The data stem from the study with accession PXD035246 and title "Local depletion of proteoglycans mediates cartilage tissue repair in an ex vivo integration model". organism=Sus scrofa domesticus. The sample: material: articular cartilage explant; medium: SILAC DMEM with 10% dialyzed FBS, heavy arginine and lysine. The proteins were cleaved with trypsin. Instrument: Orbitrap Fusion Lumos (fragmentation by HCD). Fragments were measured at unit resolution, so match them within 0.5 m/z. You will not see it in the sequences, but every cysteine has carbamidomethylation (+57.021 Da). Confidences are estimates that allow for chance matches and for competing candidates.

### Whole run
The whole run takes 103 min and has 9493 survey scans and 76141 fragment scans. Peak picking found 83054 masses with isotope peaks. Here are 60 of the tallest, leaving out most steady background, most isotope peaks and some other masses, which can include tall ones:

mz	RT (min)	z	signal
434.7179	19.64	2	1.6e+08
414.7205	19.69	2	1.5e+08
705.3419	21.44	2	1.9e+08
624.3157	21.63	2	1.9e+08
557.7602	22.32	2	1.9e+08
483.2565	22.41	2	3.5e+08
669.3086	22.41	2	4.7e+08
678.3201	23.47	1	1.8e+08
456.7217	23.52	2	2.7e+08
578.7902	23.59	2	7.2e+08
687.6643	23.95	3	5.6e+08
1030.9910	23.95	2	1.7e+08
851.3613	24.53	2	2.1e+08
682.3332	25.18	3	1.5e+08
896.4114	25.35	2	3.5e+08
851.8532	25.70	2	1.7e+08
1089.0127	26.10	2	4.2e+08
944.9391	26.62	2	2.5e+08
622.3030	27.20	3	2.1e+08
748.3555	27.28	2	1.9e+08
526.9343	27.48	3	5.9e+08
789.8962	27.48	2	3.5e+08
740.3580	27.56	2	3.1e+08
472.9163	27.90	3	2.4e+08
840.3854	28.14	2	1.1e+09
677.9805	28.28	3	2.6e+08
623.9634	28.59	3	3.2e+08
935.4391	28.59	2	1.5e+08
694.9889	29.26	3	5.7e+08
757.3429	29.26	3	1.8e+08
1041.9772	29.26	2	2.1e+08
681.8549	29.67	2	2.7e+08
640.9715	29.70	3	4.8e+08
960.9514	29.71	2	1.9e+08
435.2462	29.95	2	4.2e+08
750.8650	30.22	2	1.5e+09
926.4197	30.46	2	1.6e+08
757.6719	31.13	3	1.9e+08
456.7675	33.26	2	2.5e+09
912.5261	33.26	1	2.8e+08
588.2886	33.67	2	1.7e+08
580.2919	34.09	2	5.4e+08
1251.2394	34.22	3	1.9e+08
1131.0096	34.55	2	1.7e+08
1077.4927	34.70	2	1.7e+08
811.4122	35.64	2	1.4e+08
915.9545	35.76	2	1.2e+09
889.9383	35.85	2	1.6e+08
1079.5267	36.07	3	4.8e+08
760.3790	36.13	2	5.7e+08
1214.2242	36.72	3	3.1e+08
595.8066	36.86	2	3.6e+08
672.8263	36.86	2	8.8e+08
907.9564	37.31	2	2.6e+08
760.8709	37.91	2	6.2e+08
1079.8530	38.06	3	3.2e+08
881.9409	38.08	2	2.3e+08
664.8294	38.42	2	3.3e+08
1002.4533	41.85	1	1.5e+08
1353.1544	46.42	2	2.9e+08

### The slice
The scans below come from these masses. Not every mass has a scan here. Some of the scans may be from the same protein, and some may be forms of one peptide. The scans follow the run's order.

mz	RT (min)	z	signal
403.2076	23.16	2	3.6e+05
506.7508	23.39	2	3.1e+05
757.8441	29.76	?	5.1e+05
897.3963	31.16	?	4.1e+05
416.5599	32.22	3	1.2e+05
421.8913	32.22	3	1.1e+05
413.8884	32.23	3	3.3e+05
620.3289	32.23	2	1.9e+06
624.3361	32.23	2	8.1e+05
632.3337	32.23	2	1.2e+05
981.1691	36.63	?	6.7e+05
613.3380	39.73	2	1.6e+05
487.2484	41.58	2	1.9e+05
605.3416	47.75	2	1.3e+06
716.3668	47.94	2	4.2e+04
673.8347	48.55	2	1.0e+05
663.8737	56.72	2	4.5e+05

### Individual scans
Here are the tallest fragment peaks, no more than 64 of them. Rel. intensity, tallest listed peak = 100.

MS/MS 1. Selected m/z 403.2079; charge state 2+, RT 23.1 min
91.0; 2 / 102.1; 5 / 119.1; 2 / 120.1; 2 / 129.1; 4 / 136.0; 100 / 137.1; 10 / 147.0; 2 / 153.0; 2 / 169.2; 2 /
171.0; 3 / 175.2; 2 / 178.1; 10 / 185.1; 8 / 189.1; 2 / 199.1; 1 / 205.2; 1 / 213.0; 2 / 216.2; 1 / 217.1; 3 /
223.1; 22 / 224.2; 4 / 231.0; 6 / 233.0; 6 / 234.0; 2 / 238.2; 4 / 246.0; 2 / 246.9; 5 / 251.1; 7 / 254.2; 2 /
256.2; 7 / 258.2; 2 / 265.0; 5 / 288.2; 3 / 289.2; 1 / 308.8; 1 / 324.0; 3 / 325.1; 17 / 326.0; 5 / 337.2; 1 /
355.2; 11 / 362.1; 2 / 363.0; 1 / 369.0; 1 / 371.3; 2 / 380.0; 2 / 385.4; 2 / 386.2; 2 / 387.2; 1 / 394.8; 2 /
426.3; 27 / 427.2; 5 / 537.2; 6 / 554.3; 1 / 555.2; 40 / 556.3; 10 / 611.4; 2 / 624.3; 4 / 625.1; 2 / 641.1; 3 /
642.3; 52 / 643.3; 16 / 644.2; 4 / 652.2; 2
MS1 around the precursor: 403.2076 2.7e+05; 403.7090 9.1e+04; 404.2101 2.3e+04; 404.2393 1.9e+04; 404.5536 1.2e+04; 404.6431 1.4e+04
Hits:
- YSEAVAR[Label:13C(6)15N(4)] (prob. 99%)
From: Phosphoglycerate kinase 1 (PGK1, Q7SIB7)
Matched peaks:
185.1 → y1
223.1 → a2
233.0 → b2-H2O
251.1 → b2
256.2 → y2
355.2 → y3
380.0 → b3
426.3 → y4
427.2 → y4 isotope
537.2 → y5-H2O
555.2 → y5
556.3 → y5 isotope
624.3 → y6-H2O
625.1 → y6-H2O isotope
642.3 → y6
643.3 → y6 isotope

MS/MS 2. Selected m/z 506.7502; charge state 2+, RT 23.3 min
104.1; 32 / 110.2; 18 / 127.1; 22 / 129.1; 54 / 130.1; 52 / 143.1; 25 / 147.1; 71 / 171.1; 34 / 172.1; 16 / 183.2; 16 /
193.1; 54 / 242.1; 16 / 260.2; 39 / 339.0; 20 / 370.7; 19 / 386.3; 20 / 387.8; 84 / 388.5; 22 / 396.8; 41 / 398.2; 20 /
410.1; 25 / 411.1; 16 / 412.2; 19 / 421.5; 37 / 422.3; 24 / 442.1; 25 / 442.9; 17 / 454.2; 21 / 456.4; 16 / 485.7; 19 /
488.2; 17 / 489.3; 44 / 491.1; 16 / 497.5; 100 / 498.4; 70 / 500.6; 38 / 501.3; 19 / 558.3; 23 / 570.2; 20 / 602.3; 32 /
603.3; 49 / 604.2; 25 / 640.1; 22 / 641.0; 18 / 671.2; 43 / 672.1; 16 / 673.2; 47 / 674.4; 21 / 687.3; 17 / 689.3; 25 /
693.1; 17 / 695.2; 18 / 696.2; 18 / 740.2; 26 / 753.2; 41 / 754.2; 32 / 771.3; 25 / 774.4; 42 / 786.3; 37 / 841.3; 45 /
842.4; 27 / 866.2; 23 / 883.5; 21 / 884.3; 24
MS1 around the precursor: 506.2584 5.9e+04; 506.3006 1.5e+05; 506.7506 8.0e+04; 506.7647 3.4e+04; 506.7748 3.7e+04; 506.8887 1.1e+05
Hits: unassigned

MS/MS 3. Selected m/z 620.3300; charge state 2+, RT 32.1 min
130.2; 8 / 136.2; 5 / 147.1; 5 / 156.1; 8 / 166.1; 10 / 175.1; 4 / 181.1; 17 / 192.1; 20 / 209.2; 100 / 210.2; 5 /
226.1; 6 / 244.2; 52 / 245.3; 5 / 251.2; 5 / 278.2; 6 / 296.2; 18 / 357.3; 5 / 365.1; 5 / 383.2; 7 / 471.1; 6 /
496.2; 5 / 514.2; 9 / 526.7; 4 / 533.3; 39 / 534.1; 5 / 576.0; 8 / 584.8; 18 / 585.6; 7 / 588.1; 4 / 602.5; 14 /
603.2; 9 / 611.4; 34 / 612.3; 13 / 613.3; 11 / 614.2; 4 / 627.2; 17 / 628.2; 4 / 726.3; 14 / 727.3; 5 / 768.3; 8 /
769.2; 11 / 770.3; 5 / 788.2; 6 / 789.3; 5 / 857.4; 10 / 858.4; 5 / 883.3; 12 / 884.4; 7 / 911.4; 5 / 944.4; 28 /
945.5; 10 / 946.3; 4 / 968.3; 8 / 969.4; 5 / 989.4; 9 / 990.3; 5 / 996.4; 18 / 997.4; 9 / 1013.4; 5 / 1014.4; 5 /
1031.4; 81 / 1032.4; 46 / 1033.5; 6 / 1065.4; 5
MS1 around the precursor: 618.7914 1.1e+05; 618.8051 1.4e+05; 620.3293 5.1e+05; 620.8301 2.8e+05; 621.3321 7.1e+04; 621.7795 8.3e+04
Hits:
- AHSSMVGVNLPK (prob. 99%)
From: Phosphoglycerate kinase 1 (PGK1, Q7SIB7)
Matched peaks:
147.1 → y1
181.1 → a2
209.2 → b2
226.1 → y2-H2O
244.2 → y2
278.2 → b3-H2O
296.2 → b3
357.3 → y3
365.1 → b4-H2O
383.2 → b4
471.1 → y4
496.2 → b5-H2O
514.2 → b5
584.8 → y11++
611.4 → parent-H2O++
627.2 → y6
628.2 → y6 isotope
726.3 → y7
727.3 → y7 isotope
769.2 → b8
770.3 → b8 isotope
857.4 → y8
858.4 → y8 isotope
883.3 → b9
884.4 → b9 isotope
944.4 → y9
945.5 → y9 isotope
996.4 → b10
997.4 → b10 isotope
1013.4 → y10-H2O
1014.4 → y10-NH3
1031.4 → y10
1032.4 → y10 isotope

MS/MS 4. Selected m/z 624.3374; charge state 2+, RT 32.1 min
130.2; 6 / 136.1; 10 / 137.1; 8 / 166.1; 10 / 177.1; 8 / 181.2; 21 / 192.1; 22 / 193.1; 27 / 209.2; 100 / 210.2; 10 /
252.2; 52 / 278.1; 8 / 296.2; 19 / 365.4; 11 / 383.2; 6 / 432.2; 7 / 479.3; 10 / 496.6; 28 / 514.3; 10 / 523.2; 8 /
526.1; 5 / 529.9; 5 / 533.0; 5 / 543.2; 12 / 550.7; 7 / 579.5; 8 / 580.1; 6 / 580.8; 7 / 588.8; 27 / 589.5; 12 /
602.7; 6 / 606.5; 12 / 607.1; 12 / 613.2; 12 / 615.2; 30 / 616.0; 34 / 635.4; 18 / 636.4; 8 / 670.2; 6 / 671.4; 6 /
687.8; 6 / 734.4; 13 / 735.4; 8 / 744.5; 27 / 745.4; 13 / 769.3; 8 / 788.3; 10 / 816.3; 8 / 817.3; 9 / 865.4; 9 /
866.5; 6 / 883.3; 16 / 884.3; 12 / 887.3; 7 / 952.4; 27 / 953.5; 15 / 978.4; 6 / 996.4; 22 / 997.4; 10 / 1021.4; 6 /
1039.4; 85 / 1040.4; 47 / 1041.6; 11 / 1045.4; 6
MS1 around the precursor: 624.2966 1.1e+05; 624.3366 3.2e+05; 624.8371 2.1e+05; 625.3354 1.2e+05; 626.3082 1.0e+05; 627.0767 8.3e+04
Compared with scan 3, this peptide measures about 8.01 Da heavier. The peaks in common include that scan's b2, b3, b4, b5, b8, b9 and b10. Moved by the same mass: that scan's y2 to 252.2, y3 to 365.4, y4 to 479.3, y6 to 635.4, y7 to 734.4.
Hits:
- AHSSMVGVNLPK[Label:13C(6)15N(2)] (prob. 99%)
From: Phosphoglycerate kinase 1 (PGK1, Q7SIB7)
Matched peaks:
181.2 → a2
209.2 → b2
252.2 → y2
278.1 → b3-H2O
296.2 → b3
365.4 → y3
383.2 → b4
479.3 → y4
514.3 → b5
588.8 → y11++
613.2 → b6
615.2 → parent-H2O++
635.4 → y6
636.4 → y6 isotope
670.2 → b7
734.4 → y7
735.4 → y7 isotope
769.3 → b8
865.4 → y8 or b9-H2O
883.3 → b9
952.4 → y9
953.5 → y9 isotope
978.4 → b10-H2O
996.4 → b10
997.4 → b10 isotope
1021.4 → y10-H2O
1039.4 → y10
1040.4 → y10 isotope

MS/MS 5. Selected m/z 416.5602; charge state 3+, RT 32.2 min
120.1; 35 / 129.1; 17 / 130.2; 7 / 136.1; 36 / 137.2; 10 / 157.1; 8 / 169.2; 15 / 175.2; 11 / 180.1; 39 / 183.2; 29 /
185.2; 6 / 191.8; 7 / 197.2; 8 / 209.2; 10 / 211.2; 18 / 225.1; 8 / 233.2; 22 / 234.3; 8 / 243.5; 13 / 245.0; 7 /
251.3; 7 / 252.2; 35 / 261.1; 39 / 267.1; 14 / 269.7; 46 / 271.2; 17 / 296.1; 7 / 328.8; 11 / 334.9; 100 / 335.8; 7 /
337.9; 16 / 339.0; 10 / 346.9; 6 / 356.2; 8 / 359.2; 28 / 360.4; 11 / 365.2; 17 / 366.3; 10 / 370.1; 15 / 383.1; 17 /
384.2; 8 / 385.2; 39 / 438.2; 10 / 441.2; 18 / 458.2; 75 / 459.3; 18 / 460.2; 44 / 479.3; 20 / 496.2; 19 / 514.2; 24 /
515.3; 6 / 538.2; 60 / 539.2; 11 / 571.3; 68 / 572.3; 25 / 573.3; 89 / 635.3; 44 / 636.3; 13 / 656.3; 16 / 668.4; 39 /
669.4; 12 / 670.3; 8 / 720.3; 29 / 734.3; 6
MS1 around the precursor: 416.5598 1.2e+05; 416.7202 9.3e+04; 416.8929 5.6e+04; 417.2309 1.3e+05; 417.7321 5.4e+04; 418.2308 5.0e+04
The same neutral mass as scan 4, at another charge and at about the same time. Recurring here: that scan's b3, b4, b5, y2, y3, y4, y6 and y7.
Hits:
- AHSSMVGVNLPK[Label:13C(6)15N(2)] (prob. 99%)
From: Phosphoglycerate kinase 1 (PGK1, Q7SIB7)
Matched peaks:
183.2 → y3++ or b4-H2O++
209.2 → b2
252.2 → y2
296.1 → b3
365.2 → y3
383.1 → b4
385.2 → b8++
479.3 → y4
496.2 → b5-H2O
514.2 → b5
515.3 → b5 isotope
635.3 → y6
636.3 → y6 isotope
734.3 → y7

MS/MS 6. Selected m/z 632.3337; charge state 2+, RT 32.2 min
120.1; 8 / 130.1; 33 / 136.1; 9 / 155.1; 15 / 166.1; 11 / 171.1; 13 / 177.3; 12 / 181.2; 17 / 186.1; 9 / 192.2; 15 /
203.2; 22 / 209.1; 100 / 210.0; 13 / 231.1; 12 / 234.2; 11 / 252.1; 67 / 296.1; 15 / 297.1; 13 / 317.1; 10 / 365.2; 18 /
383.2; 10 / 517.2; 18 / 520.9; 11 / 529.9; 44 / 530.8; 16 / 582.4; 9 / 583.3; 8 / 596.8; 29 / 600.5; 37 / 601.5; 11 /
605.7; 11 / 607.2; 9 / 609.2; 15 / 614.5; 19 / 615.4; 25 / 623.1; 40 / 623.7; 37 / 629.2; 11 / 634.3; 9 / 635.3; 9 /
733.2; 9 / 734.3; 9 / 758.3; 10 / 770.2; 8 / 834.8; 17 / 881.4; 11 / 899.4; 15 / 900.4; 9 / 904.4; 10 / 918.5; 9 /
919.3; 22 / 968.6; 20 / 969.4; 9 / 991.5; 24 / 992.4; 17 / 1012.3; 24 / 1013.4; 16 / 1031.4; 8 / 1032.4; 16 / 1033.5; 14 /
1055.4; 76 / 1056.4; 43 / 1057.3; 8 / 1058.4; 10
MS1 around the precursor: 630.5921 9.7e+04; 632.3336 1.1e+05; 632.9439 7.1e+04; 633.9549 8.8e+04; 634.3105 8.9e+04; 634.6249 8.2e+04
Relative to scan 4, the neutral mass is about 15.99 Da heavier. The peaks in common include that scan's b2, b3, b4, y2, y3, y6 and y7. Moved by the same mass: that scan's b5 to 529.9, b6 to 629.2, b9 to 899.4, b10 to 1012.3, y9 to 968.6.
Hits:
- AHSSM[Oxidation]VGVNLPK[Label:13C(6)15N(2)] (prob. 99%)
From: Phosphoglycerate kinase 1 (PGK1, Q7SIB7)
Matched peaks:
155.1 → y1
181.2 → a2
209.1 → b2
234.2 → y2-H2O
252.1 → y2
296.1 → b3
365.2 → y3
383.2 → b4
529.9 → b5
530.8 → b5 isotope
596.8 → y11++
623.1 → parent-H2O++
629.2 → b6
635.3 → y6
734.3 → y7
881.4 → y8 or b9-H2O
899.4 → b9
900.4 → b9 isotope
968.6 → y9
969.4 → y9 isotope
1012.3 → b10
1013.4 → b10 isotope
1055.4 → y10
1056.4 → y10 isotope

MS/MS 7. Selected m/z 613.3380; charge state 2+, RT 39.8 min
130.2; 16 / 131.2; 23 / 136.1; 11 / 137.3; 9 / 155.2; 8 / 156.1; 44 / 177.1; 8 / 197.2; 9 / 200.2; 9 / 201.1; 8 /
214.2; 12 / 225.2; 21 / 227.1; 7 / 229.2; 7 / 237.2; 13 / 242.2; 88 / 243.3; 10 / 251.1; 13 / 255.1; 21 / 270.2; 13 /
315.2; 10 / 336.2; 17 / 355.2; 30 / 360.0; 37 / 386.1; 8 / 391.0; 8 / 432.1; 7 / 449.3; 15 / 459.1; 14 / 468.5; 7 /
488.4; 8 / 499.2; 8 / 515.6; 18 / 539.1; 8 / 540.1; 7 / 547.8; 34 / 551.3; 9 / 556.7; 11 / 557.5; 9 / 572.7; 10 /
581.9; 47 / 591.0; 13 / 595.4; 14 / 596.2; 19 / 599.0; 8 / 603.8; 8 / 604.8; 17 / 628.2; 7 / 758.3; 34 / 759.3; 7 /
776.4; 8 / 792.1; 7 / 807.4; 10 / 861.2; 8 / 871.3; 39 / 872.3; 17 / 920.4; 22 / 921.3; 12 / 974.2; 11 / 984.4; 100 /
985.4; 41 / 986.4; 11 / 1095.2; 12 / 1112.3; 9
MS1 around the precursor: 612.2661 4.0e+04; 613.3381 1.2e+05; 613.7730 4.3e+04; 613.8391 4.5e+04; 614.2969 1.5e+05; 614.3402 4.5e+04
Hits:
- IQLINNM[Oxidation]LDK[Label:13C(6)15N(2)] (prob. 99%)
From: Phosphoglycerate kinase 1 (PGK1, Q7SIB7)
Matched peaks:
155.2 → y1
214.2 → a2
242.2 → b2
270.2 → y2
355.2 → b3
547.8 → y9-H2O++
556.7 → y9++
758.3 → y6
759.3 → y6 isotope
871.3 → y7
872.3 → y7 isotope
984.4 → y8
985.4 → y8 isotope

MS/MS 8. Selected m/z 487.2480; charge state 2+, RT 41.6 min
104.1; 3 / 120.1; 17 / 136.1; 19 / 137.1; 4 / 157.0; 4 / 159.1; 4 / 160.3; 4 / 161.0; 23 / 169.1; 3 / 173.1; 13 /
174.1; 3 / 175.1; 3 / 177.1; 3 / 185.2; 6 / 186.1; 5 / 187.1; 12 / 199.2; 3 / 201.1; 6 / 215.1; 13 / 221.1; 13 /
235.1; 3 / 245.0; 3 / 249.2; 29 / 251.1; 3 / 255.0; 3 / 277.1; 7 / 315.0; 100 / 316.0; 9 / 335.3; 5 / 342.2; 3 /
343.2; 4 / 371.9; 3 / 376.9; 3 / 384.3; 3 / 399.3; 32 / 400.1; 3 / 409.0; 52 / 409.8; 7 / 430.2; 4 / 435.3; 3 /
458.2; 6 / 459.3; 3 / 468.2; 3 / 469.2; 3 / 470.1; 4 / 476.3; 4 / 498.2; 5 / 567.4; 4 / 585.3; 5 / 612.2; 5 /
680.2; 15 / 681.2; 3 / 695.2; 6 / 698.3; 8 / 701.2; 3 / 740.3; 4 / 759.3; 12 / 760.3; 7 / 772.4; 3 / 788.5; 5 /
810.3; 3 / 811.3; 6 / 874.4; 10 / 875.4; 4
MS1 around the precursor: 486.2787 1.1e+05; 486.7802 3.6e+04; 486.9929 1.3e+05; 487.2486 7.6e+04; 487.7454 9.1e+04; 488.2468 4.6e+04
Hits:
- VDFNVPM[Oxidation]K[Label:13C(6)15N(2)] (prob. 70%)
- VDFNVP[Oxidation]MK[Label:13C(6)15N(2)] (prob. 25%)
The fragments leave the site open.
From: Phosphoglycerate kinase 1 (PGK1, Q7SIB7) (or a close relative)
Matched peaks, taking the likeliest candidate:
120.1 → immonium F
187.1 → a2
215.1 → b2
399.3 → y3
400.1 → y3 isotope
458.2 → b4-H2O
476.3 → b4
498.2 → y4
759.3 → y6
760.3 → y6 isotope
874.4 → y7
875.4 → y7 isotope

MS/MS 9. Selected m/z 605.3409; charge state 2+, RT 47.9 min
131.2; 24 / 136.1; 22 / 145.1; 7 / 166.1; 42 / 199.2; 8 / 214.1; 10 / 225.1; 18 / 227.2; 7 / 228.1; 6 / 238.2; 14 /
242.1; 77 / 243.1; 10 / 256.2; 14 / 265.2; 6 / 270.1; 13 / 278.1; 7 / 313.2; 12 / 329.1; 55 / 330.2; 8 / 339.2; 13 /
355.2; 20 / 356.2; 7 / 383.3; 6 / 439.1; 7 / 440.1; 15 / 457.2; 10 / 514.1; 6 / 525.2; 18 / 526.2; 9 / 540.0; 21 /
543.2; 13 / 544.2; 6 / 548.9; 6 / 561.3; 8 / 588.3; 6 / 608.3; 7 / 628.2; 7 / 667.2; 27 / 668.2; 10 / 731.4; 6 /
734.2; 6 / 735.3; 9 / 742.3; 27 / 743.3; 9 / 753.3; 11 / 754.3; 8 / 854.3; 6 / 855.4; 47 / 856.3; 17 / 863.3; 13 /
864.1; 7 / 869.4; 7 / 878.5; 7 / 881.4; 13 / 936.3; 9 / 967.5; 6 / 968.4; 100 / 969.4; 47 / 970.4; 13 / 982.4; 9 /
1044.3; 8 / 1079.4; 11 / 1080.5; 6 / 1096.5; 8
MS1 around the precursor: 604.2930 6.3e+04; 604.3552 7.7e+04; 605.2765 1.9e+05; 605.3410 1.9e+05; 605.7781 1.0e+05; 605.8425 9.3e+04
Compared with scan 7, this peptide measures about 15.99 Da lighter. The peaks in common include that scan's b2, b3 and y2. Moved by the same mass, divided by the ion's charge: that scan's y6 to 742.3, y7 to 855.4, y8 to 968.4, y9++ to 548.9.
Hits:
- IQLINNMLDK[Label:13C(6)15N(2)] (prob. 99%)
From: Phosphoglycerate kinase 1 (PGK1, Q7SIB7)
Matched peaks:
214.1 → a2
225.1 → b2-NH3
242.1 → b2
270.1 → y2
355.2 → b3
356.2 → b3 isotope
383.3 → y3
514.1 → y4
548.9 → y9++
628.2 → y5
742.3 → y6
743.3 → y6 isotope
855.4 → y7
856.3 → y7 isotope
968.4 → y8
969.4 → y8 isotope
1096.5 → y9

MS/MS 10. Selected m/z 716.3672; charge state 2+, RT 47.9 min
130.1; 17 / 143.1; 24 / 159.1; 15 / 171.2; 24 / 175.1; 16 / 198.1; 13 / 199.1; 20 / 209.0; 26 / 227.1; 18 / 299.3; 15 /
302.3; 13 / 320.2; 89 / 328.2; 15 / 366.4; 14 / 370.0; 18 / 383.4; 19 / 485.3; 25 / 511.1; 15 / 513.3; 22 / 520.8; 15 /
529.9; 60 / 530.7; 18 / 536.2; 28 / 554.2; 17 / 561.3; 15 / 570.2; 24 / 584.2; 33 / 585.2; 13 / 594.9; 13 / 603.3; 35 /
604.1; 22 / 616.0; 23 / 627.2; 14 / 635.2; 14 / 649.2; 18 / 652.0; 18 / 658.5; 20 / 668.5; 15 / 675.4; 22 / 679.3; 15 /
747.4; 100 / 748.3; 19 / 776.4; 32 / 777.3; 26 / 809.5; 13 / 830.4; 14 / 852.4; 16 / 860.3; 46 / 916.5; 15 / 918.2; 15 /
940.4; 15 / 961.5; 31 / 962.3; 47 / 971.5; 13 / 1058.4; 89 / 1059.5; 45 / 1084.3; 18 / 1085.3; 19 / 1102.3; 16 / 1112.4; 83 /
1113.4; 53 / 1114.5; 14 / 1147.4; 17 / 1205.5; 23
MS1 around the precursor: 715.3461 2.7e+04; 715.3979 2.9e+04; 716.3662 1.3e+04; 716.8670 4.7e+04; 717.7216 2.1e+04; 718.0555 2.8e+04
Hits:
- EPFPTIYVDSQK[Label:13C(6)15N(2)] (prob. 99%)
From: Asparagine--tRNA ligase, cytoplasmic (NARS1, A0A4X1U3D2)
Matched peaks:
199.1 → a2
209.0 → b2-H2O
227.1 → b2
370.0 → y3
485.3 → y4
529.9 → y9++
554.2 → b5-H2O
584.2 → y5
585.2 → y5 isotope
603.3 → y10++
652.0 → y11++
747.4 → y6
748.3 → y6 isotope
860.3 → y7
961.5 → y8
1058.4 → y9
1059.5 → y9 isotope
1205.5 → y10

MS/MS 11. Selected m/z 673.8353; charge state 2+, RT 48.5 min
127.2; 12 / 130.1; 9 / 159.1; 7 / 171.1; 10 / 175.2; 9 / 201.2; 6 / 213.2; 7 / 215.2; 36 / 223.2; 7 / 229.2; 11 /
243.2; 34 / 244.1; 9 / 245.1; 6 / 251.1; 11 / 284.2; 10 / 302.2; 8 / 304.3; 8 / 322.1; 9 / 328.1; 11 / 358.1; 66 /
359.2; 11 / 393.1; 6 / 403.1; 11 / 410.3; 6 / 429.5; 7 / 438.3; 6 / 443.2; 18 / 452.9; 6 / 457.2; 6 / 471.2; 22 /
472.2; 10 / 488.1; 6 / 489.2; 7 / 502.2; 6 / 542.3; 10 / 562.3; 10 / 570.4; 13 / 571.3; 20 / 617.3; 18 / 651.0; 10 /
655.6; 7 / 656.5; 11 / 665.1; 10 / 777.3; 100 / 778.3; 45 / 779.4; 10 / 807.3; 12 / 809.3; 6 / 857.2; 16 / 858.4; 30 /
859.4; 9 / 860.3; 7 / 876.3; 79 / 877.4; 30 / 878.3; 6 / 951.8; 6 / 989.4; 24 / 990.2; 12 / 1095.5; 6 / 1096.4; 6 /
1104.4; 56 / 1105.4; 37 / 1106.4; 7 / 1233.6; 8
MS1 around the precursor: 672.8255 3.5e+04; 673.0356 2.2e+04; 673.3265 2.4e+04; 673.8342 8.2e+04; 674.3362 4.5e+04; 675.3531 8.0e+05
Hits:
- LEDLVCDVVER (prob. 99%)
From: Asparagine--tRNA ligase, cytoplasmic (NARS1, A0A4X1U3D2)
Matched peaks:
175.2 → y1
215.2 → a2
243.2 → b2
358.1 → b3
359.2 → b3 isotope
403.1 → y3
443.2 → a4
471.2 → b4
502.2 → y4
542.3 → a5
617.3 → y5
665.1 → parent-H2O++
777.3 → y6
778.3 → y6 isotope
858.4 → y7-H2O
876.3 → y7
877.4 → y7 isotope
989.4 → y8
990.2 → y8 isotope
1104.4 → y9
1105.4 → y9 isotope
1233.6 → y10

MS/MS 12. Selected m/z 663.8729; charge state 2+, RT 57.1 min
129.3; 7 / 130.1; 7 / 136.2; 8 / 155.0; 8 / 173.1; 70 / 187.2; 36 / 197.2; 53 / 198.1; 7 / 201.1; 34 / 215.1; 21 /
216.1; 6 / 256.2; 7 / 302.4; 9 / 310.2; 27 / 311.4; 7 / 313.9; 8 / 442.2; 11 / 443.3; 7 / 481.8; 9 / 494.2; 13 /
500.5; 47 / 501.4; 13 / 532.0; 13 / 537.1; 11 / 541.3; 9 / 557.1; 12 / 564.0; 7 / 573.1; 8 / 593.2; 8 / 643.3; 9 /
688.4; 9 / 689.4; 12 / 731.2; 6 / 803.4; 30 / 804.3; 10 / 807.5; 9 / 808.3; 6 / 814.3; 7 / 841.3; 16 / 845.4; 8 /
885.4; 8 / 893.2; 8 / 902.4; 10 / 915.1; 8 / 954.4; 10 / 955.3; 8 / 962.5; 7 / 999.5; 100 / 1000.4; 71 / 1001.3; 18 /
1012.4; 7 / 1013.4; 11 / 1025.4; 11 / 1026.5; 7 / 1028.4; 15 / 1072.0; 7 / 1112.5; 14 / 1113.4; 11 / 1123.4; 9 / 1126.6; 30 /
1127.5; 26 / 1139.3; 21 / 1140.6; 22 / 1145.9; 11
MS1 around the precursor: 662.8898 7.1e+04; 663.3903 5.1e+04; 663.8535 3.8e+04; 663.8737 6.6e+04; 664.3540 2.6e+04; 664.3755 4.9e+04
Hits:
- ITLPVDFVTADK[Label:13C(6)15N(2)] (prob. 99%)
From: Phosphoglycerate kinase 1 (PGK1, Q7SIB7)
Matched peaks:
155.0 → y1
187.2 → a2
197.2 → b2-H2O
215.1 → b2
310.2 → b3-H2O
442.2 → y4
500.5 → y9++
541.3 → y5
688.4 → y6
803.4 → y7
804.3 → y7 isotope
885.4 → b8 or y8-NH3
902.4 → y8
999.5 → y9
1000.4 → y9 isotope
1112.5 → y10
1113.4 → y10 isotope

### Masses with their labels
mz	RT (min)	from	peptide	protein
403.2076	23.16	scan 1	YSEAVAR[Label:13C(6)15N(4)]	PGK1
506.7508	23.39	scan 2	unknown	-
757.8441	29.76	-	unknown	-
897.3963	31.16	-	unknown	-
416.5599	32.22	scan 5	AHSSMVGVNLPK[Label:13C(6)15N(2)]	PGK1
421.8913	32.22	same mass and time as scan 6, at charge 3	AHSSM[Oxidation]VGVNLPK[Label:13C(6)15N(2)]	PGK1
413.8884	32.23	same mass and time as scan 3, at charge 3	AHSSMVGVNLPK	PGK1
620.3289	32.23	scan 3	AHSSMVGVNLPK	PGK1
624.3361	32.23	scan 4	AHSSMVGVNLPK[Label:13C(6)15N(2)]	PGK1
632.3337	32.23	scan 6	AHSSM[Oxidation]VGVNLPK[Label:13C(6)15N(2)]	PGK1
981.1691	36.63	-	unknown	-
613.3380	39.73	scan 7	IQLINNM[Oxidation]LDK[Label:13C(6)15N(2)]	PGK1
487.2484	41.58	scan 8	VDFNVPM[Oxidation]K[Label:13C(6)15N(2)] (site uncertain)	PGK1 (or a close relative)
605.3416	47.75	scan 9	IQLINNMLDK[Label:13C(6)15N(2)]	PGK1
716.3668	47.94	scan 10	EPFPTIYVDSQK[Label:13C(6)15N(2)]	NARS1
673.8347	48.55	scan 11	LEDLVCDVVER	NARS1
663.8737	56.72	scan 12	ITLPVDFVTADK[Label:13C(6)15N(2)]	PGK1

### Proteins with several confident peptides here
- Scans 1, 3, 4, 5, 6, 7, 8, 9 and 12: 5 peptides of Phosphoglycerate kinase 1 (PGK1, Q7SIB7). These scans cover residues 23-30, 172-183, 221-230, 280-291 and 324-330 of its 417 residues. 1 of the peptides could also come from a close relative.
- Scans 10 and 11: 2 peptides of Asparagine--tRNA ligase, cytoplasmic (NARS1, A0A4X1U3D2). These scans cover residues 50-61 and 365-375 of its 559 residues.